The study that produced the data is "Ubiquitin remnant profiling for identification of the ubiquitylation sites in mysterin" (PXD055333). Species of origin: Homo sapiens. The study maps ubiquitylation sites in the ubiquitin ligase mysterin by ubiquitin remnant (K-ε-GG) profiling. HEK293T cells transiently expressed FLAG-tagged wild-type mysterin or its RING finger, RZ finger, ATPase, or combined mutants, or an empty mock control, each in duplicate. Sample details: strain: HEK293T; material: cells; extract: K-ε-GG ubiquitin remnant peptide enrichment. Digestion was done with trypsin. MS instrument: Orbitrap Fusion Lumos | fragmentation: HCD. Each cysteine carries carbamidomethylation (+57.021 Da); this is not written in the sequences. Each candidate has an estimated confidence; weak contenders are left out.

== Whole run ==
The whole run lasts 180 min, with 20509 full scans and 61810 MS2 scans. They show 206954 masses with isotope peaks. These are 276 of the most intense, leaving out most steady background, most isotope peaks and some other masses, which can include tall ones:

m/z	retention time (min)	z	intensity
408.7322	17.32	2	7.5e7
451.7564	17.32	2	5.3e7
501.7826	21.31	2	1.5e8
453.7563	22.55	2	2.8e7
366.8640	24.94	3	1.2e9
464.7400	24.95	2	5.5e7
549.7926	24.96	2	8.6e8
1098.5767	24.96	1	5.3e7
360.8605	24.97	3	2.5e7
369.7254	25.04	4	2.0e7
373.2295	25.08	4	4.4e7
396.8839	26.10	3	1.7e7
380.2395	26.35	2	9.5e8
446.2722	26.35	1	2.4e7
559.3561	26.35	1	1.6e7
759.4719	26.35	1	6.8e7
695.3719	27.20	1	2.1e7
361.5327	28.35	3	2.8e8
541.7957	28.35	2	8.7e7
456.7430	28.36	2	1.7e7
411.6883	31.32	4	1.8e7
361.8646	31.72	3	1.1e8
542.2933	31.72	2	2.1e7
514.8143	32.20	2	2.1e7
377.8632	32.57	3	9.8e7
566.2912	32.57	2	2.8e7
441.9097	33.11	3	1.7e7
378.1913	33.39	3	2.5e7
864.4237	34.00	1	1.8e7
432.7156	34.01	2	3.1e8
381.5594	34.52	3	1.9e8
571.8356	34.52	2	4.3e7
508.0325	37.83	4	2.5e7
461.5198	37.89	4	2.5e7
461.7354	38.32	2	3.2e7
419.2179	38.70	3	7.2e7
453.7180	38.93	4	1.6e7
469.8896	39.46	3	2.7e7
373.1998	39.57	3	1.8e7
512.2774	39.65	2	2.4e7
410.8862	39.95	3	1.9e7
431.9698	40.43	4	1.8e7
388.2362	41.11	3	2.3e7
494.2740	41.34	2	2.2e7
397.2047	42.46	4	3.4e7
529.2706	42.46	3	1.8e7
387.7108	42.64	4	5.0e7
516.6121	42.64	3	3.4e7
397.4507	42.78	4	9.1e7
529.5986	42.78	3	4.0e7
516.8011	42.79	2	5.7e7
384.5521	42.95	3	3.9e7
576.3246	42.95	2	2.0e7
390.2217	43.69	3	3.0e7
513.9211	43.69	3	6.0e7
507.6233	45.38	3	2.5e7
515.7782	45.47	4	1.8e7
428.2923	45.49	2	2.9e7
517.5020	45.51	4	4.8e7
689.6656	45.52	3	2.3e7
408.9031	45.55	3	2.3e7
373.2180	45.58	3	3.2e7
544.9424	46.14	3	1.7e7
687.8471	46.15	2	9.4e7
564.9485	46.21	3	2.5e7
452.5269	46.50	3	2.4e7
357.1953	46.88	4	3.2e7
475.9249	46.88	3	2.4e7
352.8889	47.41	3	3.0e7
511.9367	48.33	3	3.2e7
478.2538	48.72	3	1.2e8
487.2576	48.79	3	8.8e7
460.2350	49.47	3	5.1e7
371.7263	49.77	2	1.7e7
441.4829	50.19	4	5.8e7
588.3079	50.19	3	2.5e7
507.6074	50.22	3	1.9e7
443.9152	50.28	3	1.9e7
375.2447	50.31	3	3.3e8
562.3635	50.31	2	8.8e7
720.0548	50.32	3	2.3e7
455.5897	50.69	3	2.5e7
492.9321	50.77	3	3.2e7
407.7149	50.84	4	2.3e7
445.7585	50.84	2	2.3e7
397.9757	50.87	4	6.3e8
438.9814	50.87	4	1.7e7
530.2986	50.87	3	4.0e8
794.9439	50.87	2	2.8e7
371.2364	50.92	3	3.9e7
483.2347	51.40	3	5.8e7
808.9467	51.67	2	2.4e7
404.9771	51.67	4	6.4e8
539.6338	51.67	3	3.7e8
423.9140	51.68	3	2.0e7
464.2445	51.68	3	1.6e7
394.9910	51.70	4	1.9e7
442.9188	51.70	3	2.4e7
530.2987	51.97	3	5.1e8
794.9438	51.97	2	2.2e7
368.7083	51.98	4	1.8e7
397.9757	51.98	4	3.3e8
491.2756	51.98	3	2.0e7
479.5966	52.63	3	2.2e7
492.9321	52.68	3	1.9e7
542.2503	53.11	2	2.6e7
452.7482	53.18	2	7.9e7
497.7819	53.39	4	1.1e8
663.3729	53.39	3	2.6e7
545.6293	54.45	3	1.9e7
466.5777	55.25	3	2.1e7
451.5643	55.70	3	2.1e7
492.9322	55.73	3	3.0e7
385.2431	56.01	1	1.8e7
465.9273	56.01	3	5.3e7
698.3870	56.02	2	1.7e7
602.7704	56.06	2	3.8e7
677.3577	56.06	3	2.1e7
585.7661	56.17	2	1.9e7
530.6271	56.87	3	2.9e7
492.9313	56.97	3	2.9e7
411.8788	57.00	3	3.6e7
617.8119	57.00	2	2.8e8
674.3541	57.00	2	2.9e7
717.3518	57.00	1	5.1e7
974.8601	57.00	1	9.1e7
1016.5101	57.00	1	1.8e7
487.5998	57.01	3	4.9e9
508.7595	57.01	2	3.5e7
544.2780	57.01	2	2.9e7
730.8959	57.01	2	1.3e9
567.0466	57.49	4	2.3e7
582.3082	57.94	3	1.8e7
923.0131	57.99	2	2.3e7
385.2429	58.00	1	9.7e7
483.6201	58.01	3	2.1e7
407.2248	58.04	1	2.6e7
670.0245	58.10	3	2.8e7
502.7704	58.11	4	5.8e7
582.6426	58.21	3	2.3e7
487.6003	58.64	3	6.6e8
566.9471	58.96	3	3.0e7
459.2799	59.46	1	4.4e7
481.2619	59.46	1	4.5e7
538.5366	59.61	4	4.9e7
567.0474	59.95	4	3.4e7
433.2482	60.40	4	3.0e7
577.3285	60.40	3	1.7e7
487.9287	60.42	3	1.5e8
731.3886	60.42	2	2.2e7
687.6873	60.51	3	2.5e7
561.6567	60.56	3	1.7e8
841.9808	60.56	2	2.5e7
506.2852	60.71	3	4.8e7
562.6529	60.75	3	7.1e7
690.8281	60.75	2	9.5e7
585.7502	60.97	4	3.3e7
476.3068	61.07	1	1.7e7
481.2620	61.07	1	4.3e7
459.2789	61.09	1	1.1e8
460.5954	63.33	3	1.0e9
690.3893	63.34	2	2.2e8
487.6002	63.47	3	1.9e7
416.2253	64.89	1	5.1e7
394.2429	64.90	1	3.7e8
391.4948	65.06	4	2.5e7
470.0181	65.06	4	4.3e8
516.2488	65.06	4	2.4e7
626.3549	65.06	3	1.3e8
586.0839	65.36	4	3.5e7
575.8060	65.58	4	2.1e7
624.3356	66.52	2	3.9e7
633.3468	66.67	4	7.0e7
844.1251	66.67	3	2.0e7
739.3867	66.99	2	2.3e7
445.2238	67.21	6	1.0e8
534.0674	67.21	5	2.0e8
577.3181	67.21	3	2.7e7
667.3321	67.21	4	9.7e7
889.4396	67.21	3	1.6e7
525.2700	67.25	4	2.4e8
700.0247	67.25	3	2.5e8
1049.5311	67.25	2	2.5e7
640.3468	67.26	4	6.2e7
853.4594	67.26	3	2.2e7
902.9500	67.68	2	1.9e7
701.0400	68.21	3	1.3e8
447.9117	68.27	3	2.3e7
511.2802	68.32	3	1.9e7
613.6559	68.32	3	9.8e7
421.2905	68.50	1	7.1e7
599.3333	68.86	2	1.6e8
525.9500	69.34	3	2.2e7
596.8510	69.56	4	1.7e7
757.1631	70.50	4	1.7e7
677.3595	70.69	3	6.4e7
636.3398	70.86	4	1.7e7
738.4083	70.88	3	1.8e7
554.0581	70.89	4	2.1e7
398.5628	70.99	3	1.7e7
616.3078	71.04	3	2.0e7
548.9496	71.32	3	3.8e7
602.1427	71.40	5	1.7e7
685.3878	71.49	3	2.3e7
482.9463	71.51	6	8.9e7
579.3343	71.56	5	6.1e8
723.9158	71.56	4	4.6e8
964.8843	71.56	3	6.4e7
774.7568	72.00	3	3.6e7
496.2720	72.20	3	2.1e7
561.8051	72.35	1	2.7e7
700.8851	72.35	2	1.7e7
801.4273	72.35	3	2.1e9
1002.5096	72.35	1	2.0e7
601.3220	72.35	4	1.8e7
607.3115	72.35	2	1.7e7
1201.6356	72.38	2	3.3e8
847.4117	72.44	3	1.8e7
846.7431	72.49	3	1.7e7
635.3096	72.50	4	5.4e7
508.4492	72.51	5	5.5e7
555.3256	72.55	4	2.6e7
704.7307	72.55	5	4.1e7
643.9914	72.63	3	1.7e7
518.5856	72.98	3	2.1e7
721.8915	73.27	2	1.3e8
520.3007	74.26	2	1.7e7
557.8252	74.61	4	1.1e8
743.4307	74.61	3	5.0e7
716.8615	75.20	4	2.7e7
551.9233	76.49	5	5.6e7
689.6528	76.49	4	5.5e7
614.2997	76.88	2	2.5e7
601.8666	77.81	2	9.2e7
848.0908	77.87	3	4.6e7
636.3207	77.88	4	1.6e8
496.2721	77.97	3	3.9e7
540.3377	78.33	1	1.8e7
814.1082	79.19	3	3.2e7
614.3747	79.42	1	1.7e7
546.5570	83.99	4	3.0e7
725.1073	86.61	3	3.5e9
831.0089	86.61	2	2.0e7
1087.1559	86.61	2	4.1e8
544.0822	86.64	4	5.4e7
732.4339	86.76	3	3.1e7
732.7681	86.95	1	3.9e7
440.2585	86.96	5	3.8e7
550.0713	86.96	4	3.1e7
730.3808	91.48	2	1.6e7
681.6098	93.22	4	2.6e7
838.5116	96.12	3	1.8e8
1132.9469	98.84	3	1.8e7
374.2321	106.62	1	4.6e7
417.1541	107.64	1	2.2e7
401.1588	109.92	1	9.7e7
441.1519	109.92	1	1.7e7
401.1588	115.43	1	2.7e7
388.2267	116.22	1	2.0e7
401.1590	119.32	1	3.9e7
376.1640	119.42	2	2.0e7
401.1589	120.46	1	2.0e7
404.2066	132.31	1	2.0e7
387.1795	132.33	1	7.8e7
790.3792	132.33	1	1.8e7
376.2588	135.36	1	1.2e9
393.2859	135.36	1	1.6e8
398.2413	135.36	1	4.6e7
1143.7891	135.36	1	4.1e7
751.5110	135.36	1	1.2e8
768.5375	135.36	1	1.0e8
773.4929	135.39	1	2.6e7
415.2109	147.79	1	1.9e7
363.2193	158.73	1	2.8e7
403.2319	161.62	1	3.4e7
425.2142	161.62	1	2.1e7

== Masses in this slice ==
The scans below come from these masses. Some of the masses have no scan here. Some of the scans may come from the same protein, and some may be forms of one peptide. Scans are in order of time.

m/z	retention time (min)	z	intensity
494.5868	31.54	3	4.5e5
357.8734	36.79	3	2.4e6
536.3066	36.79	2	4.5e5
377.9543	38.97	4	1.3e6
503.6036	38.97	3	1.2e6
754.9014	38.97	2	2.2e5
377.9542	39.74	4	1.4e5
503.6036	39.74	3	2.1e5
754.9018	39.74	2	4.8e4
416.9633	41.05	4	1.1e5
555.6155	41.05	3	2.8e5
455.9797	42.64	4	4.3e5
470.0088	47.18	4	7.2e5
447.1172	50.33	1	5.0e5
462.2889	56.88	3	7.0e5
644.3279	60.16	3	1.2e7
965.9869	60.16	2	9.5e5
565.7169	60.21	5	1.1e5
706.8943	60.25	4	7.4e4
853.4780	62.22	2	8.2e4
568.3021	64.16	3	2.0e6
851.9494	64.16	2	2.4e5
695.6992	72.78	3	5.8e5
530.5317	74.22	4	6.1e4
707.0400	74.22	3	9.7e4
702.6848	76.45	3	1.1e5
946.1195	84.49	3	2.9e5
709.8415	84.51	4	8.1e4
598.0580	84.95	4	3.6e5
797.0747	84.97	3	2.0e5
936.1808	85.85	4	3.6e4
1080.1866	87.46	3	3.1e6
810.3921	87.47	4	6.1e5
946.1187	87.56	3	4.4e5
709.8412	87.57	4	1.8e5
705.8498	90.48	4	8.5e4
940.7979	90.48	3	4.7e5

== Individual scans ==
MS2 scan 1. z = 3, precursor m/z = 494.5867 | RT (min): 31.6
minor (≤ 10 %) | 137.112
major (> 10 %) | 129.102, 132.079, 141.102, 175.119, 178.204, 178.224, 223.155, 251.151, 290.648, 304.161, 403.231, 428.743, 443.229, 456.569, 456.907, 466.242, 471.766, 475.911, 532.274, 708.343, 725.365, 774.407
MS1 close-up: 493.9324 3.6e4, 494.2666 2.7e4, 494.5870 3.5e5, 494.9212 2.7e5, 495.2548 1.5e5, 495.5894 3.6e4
Leading candidate: HIASGNQK(gg)EVER, 99%
Explained peaks:
175.119,y1
304.161,y2
403.231,y3
532.274,y4
774.407,y5
251.151,b2
466.242,b5
290.648,b6++
708.343,b7
443.229,y6-NH3++
223.155,a2

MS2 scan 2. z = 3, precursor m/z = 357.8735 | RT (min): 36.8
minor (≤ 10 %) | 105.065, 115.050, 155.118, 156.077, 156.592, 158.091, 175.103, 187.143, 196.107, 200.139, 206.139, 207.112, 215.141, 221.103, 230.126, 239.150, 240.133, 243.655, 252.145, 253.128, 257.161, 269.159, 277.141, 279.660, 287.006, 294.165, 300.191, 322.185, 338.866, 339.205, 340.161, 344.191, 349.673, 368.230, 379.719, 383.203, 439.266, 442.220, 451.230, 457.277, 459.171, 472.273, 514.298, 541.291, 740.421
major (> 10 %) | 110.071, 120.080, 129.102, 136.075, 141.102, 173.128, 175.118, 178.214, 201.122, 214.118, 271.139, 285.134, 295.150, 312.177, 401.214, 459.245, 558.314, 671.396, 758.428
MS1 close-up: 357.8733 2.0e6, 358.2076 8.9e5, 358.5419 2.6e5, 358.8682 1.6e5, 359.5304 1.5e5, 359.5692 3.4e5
Leading candidate: AK(gg)SIVFHR, 99%
Explained peaks:
175.118,y1
312.177,y2
156.592,y2++
459.245,y3
230.126,y3++
558.314,y4
279.660,y4++
671.396,y5
758.428,y6
379.719,y6++
401.214,b3
514.298,b4
158.091,y1-NH3
294.165,y2-H2O
295.150,y2-NH3
442.220,y3-NH3
541.291,y4-NH3
740.421,y6-H2O
383.203,b3-H2O
173.128,internal SI-CO
201.122,internal SI
285.134,internal FH
300.191,internal SIV
110.071,H immonium
120.080,F immonium

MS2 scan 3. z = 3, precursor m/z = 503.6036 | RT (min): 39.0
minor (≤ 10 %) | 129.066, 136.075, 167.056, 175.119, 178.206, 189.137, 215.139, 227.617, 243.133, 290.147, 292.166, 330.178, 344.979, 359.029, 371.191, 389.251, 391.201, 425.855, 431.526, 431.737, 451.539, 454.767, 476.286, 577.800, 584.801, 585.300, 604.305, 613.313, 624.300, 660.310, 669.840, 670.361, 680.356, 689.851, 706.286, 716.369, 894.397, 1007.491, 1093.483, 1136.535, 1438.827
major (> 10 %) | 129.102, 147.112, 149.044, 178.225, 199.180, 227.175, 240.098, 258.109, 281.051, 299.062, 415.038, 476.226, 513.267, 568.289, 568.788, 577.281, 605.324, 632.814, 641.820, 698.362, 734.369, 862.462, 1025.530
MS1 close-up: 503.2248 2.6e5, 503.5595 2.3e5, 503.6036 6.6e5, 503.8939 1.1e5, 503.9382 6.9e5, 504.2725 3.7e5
Leading candidate: LLEQYKEESK(gg)K, 99%
Explained peaks:
147.112,y1
389.251,y2
476.286,y3
605.324,y4
734.369,y5
862.462,y6
431.737,y6++
1025.530,y7
513.267,y7++
641.820,y9++
698.362,y10++
227.175,b2
129.102,y1-H2O
568.289,y8-H2O++
568.788,y8-NH3++
632.814,y9-H2O++
689.851,y10-NH3++
199.180,a2
215.139,internal LE-CO
240.098,internal EQ-H2O
243.133,internal LE
258.109,internal EQ
292.166,internal YK
330.178,internal SK(gg)
371.191,internal LEQ
136.075,Y immonium

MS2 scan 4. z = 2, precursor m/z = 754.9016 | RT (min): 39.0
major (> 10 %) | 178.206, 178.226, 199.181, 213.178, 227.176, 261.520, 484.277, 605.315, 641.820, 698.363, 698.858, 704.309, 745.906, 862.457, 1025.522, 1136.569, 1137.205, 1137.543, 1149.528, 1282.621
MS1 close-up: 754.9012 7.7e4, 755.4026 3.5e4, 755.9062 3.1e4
The same neutral mass as scan 3, in a different charge state and at about the same time. Recurring here: scan 3's b2, y4, y6, y7, y9++ and y10++.
Leading candidate: LLEQYKEESK(gg)K, 75%; else LLEQYK(gg)EESKK, 15%; else LLEQYKEESKK(gg), 10%
Too few site-determining ions to place the modification firmly.
Explained peaks under the best match:
605.315,y4
862.457,y6
1025.522,y7
1282.621,y9
641.820,y9++
698.363,y10++
227.176,b2
484.277,b4
1136.569,y8-NH3
199.181,a2
745.906,parent-H2O++

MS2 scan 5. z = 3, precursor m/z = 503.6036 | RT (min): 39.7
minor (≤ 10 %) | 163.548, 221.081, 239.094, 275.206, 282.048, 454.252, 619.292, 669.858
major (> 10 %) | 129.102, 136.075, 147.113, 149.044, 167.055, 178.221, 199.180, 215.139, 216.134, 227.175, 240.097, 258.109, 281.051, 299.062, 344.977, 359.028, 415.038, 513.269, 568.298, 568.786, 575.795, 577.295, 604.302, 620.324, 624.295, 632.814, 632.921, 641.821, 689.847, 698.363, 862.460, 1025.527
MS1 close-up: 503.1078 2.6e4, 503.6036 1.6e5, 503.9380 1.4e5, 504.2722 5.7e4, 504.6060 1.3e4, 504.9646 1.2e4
Same precursor as scan 3. A modification may sit on another residue here, which would move the fragments between the two sites. Recurring here: scan 3's b2, y1, y6, y7, y7++, y9++ and y10++.
Leading candidate: LLEQYK(gg)EESKK, 99%
Explained peaks:
147.113,y1
275.206,y2
620.324,y5
862.460,y6
1025.527,y7
513.269,y7++
577.295,y8++
641.821,y9++
698.363,y10++
227.175,b2
129.102,y1-H2O
568.298,y8-H2O++
568.786,y8-NH3++
632.814,y9-H2O++
689.847,y10-NH3++
199.180,a2
216.134,internal SK
240.097,internal EQ-H2O
258.109,internal EQ
136.075,Y immonium

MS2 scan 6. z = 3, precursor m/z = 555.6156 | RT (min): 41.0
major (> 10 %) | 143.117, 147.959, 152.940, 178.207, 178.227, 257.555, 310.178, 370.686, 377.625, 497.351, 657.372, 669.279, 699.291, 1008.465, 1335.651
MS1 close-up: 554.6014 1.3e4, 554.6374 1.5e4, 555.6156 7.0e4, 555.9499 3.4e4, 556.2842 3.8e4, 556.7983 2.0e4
Leading candidate: KAVVVCPK(gg)DEDYK, 90%
Explained peaks:
310.178,y2
669.279,y5
1008.465,y7
497.351,b5
657.372,b6

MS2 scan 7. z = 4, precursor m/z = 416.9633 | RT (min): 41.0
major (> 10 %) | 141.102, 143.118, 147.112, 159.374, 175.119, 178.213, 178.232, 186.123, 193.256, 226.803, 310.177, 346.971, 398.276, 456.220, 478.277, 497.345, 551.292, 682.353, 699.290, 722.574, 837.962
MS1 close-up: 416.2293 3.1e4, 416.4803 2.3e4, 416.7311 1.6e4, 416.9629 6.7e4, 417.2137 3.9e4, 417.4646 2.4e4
Leading candidate: KAVVVCPK(gg)DEDYK, 90%
Explained peaks:
147.112,y1
310.177,y2
456.220,y10+++
398.276,b4
497.345,b5
141.102,b3-H2O++
699.290,internal PK(gg)DED

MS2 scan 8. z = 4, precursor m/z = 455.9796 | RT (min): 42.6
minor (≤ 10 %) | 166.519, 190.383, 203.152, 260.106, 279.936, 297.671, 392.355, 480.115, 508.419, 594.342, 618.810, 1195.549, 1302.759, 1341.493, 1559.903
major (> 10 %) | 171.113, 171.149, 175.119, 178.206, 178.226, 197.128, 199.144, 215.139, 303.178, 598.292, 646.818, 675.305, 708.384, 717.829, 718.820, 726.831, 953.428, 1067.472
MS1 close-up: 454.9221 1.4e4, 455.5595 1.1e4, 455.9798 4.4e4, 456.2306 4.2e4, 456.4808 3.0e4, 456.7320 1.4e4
Leading candidate: AVVVCPK(gg)DEDYKQR, 70%; else AVVVCPKDEDYK(gg)QR, 25%
Too few site-determining ions to place the modification firmly.
Explained peaks under the best match:
175.119,y1
303.178,y2
594.342,y4
297.671,y4++
953.428,y7
1195.549,y8
598.292,y8++
646.818,y9++
726.831,y10++
171.113,b2
717.829,y10-H2O++
171.149,internal VV-CO
199.144,internal VV
260.106,internal VC

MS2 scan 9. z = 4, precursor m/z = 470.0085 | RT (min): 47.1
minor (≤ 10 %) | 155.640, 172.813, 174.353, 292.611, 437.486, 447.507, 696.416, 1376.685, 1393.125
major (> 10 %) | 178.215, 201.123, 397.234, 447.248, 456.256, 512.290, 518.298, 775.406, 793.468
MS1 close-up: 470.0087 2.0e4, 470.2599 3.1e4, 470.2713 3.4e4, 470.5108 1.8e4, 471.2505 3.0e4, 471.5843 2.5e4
Leading candidate: K(gg)AEVEGKDLPEHAVLK, 35%; else KAEVEGK(gg)DLPEHAVLK, 20%
Too few site-determining ions to place the modification firmly.
Explained peaks under the best match:
696.416,y6
793.468,y7
397.234,y7++

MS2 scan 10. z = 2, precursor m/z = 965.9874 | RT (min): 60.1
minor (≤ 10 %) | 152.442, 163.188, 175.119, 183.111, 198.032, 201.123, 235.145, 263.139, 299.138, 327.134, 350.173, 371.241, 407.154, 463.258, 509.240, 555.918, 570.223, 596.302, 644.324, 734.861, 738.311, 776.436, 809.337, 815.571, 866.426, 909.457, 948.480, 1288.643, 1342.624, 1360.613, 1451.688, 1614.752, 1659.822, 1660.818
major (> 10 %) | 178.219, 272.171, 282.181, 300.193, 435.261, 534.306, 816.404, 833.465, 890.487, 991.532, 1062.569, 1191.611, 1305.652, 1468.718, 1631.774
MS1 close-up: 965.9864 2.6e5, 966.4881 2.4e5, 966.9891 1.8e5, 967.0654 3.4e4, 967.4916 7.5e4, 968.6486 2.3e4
Leading candidate: ISVYYNEATGGK(gg)YVPR, 99%
Explained peaks:
175.119,y1
272.171,y2
371.241,y3
534.306,y4
776.436,y5
833.465,y6
890.487,y7
991.532,y8
1062.569,y9
1191.611,y10
596.302,y10++
1305.652,y11
1468.718,y12
734.861,y12++
1631.774,y13
816.404,y13++
909.457,y15++
201.123,b2
300.193,b3
463.258,b4
1659.822,b14
1288.643,y11-NH3
644.324,y11-H2O++
1451.688,y12-NH3
1614.752,y13-NH3
183.111,b2-H2O
282.181,b3-H2O
435.261,a4
235.145,internal VY-CO
263.139,internal VY
299.138,internal YY-CO
327.134,internal YY
350.173,internal SVY
407.154,internal YNE
570.223,internal YYNE
1660.818,b14 13C

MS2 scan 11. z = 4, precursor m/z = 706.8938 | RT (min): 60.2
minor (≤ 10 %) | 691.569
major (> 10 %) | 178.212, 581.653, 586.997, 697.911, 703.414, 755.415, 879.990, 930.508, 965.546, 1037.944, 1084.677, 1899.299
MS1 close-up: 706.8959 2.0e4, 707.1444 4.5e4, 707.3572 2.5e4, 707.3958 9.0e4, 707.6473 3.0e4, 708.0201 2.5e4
Leading candidate: LKEQGQAPITPQQGQALAK(gg)QIHAVR, 60%
Explained peaks:
703.414,y12++
879.990,y15++
586.997,y15+++
755.415,b7
965.546,b9
930.508,b18++

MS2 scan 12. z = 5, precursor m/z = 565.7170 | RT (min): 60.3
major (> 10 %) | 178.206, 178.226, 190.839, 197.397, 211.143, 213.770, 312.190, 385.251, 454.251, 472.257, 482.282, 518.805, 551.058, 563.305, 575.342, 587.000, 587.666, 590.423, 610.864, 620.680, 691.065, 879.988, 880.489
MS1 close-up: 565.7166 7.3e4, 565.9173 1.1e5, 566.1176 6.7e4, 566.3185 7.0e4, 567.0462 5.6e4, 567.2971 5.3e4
Leading candidate: LKEQGQAPITPQQGQALAK(gg)QIHAVR, 90%
Explained peaks:
482.282,y4
518.805,y8++
575.342,y9++
610.864,y10++
879.988,y15++
587.000,y15+++
620.680,y16+++
312.190,internal PIT
880.489,y15++ 13C

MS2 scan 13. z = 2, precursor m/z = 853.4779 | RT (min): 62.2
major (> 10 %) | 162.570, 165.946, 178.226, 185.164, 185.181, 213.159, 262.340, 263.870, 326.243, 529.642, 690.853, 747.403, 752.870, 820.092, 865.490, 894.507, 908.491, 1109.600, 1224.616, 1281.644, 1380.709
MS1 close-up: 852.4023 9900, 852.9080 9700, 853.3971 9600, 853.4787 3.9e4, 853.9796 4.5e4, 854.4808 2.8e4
Leading candidate: LVLVGDGGTGK(gg)TTFVK, 80%; else LVLVGDGGTGKTTFVK(gg), 10%
Too few site-determining ions to place the modification firmly.
Explained peaks under the best match:
894.507,y7
1109.600,y10
1224.616,y11
1281.644,y12
1380.709,y13
690.853,y13++
747.403,y14++
213.159,b2
326.243,b3
185.164,a2

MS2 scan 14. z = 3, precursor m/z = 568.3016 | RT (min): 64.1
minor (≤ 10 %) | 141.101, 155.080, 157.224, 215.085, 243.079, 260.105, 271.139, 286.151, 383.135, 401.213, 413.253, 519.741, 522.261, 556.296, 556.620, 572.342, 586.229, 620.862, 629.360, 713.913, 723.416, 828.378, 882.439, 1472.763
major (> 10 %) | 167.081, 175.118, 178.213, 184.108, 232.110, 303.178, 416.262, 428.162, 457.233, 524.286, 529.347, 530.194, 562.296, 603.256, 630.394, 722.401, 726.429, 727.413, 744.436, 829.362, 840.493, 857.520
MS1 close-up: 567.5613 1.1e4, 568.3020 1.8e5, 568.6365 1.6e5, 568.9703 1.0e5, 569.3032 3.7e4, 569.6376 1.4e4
Leading candidate: QMADTGK(gg)LNTLLQR, 99%
Explained peaks:
175.118,y1
303.178,y2
416.262,y3
529.347,y4
630.394,y5
744.436,y6
857.520,y7
629.360,y10++
722.401,y12++
260.105,b2
286.151,y2-NH3
726.429,y6-H2O
727.413,y6-NH3
840.493,y7-NH3
620.862,y10-NH3++
243.079,b2-NH3
428.162,b4-H2O
530.194,b5-NH3
586.229,b6-H2O
828.378,b7-H2O
829.362,b7-NH3
232.110,a2
562.296,parent-H2O+++
401.213,internal TGK(gg)
413.253,internal GK(gg)L

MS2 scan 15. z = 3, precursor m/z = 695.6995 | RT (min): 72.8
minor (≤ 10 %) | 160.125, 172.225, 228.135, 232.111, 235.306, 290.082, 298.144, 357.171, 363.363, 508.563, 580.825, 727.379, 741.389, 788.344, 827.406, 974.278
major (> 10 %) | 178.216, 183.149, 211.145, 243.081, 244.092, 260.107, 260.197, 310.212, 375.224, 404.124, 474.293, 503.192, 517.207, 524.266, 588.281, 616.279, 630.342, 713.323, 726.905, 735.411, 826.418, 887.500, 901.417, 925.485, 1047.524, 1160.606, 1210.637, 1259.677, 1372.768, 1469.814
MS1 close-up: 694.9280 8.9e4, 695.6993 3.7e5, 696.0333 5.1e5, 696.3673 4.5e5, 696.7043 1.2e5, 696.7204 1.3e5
Leading candidate: VCENIPIVLCGNK(gg)VDIK, 99%
Explained peaks:
260.197,y2
375.224,y3
474.293,y4
887.500,y7
1047.524,y8
524.266,y8++
1160.606,y9
1259.677,y10
630.342,y10++
1372.768,y11
1469.814,y12
735.411,y12++
260.107,b2
503.192,b4
616.279,b5
713.323,b6
826.418,b7
925.485,b8
726.905,y12-NH3++
232.111,a2
588.281,a5
183.149,internal IP-CO
211.145,internal IP
228.135,internal NI
244.092,internal EN
290.082,internal CE
310.212,internal PIV
404.124,internal CEN
517.207,internal CENI

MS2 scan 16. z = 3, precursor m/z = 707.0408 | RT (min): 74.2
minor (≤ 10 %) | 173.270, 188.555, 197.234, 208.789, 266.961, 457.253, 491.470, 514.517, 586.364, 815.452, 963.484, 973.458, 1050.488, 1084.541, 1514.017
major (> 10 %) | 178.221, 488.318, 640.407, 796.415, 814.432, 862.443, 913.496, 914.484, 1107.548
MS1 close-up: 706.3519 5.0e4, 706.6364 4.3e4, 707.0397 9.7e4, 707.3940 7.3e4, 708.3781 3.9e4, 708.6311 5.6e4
Leading candidate: MLHFLTAVVGSTCDVK(gg)VK, 85%
Explained peaks:
488.318,y3
862.443,y6
963.484,y7
1107.548,y9
814.432,b7
913.496,b8
457.253,b8++
796.415,b7-H2O

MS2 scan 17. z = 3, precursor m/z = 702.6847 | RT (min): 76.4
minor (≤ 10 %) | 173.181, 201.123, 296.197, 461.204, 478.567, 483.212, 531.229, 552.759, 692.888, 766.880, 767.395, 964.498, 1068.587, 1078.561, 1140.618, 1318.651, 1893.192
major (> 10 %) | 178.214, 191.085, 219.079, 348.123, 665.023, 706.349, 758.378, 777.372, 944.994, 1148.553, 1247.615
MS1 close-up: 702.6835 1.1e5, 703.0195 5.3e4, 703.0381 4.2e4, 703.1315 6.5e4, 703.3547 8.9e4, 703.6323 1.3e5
Leading candidate: SMELIDVAVEK(gg)AGESANTK, 99%
Explained peaks:
777.372,y8
1148.553,y10
1247.615,y11
1318.651,y12
766.880,y14++
219.079,b2
348.123,b3
461.204,b4
758.378,y14-NH3++
191.085,a2

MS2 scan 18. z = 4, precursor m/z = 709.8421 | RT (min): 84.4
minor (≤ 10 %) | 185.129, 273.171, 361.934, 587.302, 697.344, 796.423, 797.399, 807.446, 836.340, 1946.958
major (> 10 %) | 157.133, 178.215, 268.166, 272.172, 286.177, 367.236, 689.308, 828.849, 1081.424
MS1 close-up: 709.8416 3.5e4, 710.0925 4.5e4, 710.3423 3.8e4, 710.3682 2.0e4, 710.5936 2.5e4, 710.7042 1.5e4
Leading candidate: ALTVPELTQQVFDAK(gg)NMM(ox)AACDPR, 85%
Explained peaks:
272.172,y2
689.308,y6
836.340,y7
1081.424,y9
828.849,y13++
185.129,b2
286.177,b3
268.166,b3-H2O
367.236,b4-H2O
157.133,a2

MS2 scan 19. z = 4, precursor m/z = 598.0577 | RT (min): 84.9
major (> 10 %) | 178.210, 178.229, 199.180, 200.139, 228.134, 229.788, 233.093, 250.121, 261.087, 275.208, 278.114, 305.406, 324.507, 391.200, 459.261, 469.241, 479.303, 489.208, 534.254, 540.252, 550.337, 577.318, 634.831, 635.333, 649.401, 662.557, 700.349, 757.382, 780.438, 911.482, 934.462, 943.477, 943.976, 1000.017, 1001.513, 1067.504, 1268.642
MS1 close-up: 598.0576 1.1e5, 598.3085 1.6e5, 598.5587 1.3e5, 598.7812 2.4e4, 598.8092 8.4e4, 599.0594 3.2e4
Leading candidate: YNILGTNTIMDK(gg)MMVAGFKK, 99%
Explained peaks:
275.208,y2
479.303,y4
550.337,y5
649.401,y6
780.438,y7
911.482,y8
577.318,y9++
1268.642,y10
634.831,y10++
700.349,y11++
943.477,y16++
1000.017,y17++
278.114,b2
391.200,b3
934.462,y16-H2O++
261.087,b2-NH3
250.121,a2
200.139,internal NI-CO
228.134,internal NI
635.333,y10++ 13C
943.976,y16++ 13C

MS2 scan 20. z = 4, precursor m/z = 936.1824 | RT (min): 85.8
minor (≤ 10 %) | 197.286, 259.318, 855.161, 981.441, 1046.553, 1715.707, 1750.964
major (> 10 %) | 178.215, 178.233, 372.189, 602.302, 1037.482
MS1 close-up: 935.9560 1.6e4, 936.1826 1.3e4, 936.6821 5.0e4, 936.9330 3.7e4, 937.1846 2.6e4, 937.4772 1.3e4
Leading candidate: VSGQPQSVTASSDK(gg)AFEDWLNDDLGSYQGAQGNR, 60%
Explained peaks:
602.302,y6
1037.482,y10
372.189,b4

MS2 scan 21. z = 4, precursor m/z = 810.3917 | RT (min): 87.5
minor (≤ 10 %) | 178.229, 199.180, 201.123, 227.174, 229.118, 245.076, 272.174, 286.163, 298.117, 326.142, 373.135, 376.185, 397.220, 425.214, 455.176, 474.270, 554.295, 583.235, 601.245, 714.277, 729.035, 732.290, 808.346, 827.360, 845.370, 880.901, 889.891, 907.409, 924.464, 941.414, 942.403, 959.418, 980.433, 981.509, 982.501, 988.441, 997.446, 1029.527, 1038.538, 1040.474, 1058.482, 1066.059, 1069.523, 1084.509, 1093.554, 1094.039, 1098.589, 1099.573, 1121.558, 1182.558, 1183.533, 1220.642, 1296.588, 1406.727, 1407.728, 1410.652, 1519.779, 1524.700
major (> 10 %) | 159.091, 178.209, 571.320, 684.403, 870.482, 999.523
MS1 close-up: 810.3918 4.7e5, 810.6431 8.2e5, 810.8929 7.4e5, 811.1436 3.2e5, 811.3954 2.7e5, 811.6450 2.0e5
Leading candidate: EVDEQMLNVQNK(gg)NSSYFVEWIPNNVK, 99%
Explained peaks:
474.270,y4
571.320,y5
286.163,y5++
684.403,y6
870.482,y7
999.523,y8
1098.589,y9
229.118,b2
601.245,b5
732.290,b6
845.370,b7
959.418,b8
1058.482,b9
997.446,b16++
554.295,y5-NH3
981.509,y8-H2O
982.501,y8-NH3
455.176,b4-H2O
583.235,b5-H2O
714.277,b6-H2O
827.360,b7-H2O
1040.474,b9-H2O
1524.700,b12-H2O
907.409,b15-NH3++
988.441,b16-H2O++
201.123,a2
245.076,internal DE
373.135,internal DEQ
376.185,internal FVE
397.220,internal WIP
425.214,internal PNNV
159.091,W immonium

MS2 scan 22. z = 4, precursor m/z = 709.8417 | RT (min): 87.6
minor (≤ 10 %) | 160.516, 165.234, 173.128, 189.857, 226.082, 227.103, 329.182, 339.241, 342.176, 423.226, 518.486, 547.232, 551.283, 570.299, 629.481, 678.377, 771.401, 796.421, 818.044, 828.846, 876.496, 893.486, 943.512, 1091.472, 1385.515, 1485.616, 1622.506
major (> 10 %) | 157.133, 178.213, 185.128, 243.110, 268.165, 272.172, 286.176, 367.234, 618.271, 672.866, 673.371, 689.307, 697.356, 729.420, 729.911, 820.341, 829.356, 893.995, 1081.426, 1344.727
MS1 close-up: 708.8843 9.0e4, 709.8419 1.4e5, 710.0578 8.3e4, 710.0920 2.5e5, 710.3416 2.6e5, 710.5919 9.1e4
The same precursor as scan 18, but 3 min later. A modification may sit on another residue here, which would move the fragments between the two sites. Recurring here: that scan's b2, b3, y2, y6, y9 and y13++.
Leading candidate: ALTVPELTQQVFDAK(gg)NM(ox)MAACDPR, 85%
Explained peaks:
272.172,y2
547.232,y4
618.271,y5
689.307,y6
820.341,y7
1081.426,y9
828.846,y13++
818.044,y20+++
185.128,b2
286.176,b3
268.165,b3-H2O
367.234,b4-H2O
157.133,a2
227.103,internal PE
697.356,internal PELTQQ

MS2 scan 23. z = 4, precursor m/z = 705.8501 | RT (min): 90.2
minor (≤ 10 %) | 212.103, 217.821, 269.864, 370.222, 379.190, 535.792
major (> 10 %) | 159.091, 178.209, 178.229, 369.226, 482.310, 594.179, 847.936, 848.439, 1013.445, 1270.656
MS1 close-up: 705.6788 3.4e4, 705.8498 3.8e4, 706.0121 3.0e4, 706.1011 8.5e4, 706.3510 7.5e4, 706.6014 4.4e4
Leading candidate: NSSYFVEWIPNNVK(gg)TAVCDIPPR, 90%
Explained peaks:
369.226,y3
482.310,y4
379.190,y6++
1270.656,y10
847.936,y14++
1013.445,b8
159.091,W immonium
848.439,y14++ 13C

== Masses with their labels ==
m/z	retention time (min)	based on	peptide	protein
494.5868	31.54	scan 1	HIASGNQK(gg)EVER	ANKRD27
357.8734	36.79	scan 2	AK(gg)SIVFHR	RAN
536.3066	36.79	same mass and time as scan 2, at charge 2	AK(gg)SIVFHR	RAN
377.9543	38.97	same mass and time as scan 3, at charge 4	LLEQYKEESK(gg)K	HNRNPU
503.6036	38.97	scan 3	LLEQYKEESK(gg)K	HNRNPU
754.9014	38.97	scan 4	LLEQYKEESK(gg)K (site uncertain)	HNRNPU
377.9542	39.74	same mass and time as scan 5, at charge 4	LLEQYK(gg)EESKK	HNRNPU
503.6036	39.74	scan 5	LLEQYK(gg)EESKK	HNRNPU
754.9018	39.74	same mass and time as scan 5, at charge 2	LLEQYK(gg)EESKK	HNRNPU
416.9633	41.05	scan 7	KAVVVCPK(gg)DEDYK	HNRNPU
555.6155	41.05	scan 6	KAVVVCPK(gg)DEDYK	HNRNPU
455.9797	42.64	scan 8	AVVVCPK(gg)DEDYKQR (site uncertain)	HNRNPU
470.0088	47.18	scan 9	K(gg)AEVEGKDLPEHAVLK (only a guess)	HNRNPU, if the peptide is right
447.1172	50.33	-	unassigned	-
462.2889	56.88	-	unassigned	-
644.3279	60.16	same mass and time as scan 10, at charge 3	ISVYYNEATGGK(gg)YVPR	TUBB
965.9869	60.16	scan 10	ISVYYNEATGGK(gg)YVPR	TUBB
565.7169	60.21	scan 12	LKEQGQAPITPQQGQALAK(gg)QIHAVR	RHOG
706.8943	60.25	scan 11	LKEQGQAPITPQQGQALAK(gg)QIHAVR (uncertain)	RHOG, if the peptide is right
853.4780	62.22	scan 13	LVLVGDGGTGK(gg)TTFVK (site uncertain)	RAN
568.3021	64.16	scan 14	QMADTGK(gg)LNTLLQR	HNRNPU
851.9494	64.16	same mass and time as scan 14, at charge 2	QMADTGK(gg)LNTLLQR	HNRNPU
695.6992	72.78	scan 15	VCENIPIVLCGNK(gg)VDIK	RAN
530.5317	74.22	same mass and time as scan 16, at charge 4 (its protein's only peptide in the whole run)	MLHFLTAVVGSTCDVK(gg)VK	ATXN2L (rests on one peptide)
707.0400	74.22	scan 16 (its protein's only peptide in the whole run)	MLHFLTAVVGSTCDVK(gg)VK	ATXN2L (rests on one peptide)
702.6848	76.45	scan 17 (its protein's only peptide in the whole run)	SMELIDVAVEK(gg)AGESANTK	KCNB2 (rests on one peptide)
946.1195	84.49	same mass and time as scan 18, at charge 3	ALTVPELTQQVFDAK(gg)NMM(ox)AACDPR	TUBB
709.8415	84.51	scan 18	ALTVPELTQQVFDAK(gg)NMM(ox)AACDPR	TUBB
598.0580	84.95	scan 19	YNILGTNTIMDK(gg)MMVAGFKK	HNRNPU
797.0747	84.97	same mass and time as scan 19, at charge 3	YNILGTNTIMDK(gg)MMVAGFKK	HNRNPU
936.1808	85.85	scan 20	VSGQPQSVTASSDK(gg)AFEDWLNDDLGSYQGAQGNR (uncertain)	ARFGAP1, if the peptide is right
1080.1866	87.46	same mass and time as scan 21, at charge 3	EVDEQMLNVQNK(gg)NSSYFVEWIPNNVK	TUBB (or a close relative)
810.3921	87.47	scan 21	EVDEQMLNVQNK(gg)NSSYFVEWIPNNVK	TUBB (or a close relative)
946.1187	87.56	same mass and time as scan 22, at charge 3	ALTVPELTQQVFDAK(gg)NM(ox)MAACDPR	TUBB
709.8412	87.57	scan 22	ALTVPELTQQVFDAK(gg)NM(ox)MAACDPR	TUBB
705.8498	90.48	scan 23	NSSYFVEWIPNNVK(gg)TAVCDIPPR	TUBB (or a close relative)
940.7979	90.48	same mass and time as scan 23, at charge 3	NSSYFVEWIPNNVK(gg)TAVCDIPPR	TUBB (or a close relative)

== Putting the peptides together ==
- Scans 2, 13 and 15: 3 peptides of GTP-binding nuclear protein Ran (RAN, P62826). These scans cover residues 13-28, 111-127 and 133-140 of its 216 residues.
- Scans 3, 4, 5, 6, 7, 8, 14 and 19: 5 peptides of Heterogeneous nuclear ribonucleoprotein U (HNRNPU, Q00839). These scans cover residues 525-558, 602-616 and 665-675 of its 825 residues. Scan 9 may belong here too.
- Scans 10, 18, 21, 22 and 23: 4 peptides of Tubulin beta chain (TUBB, P07437). These scans cover residues 47-62, 283-306 and 325-359 of its 444 residues. 2 of the peptides could also come from a close relative.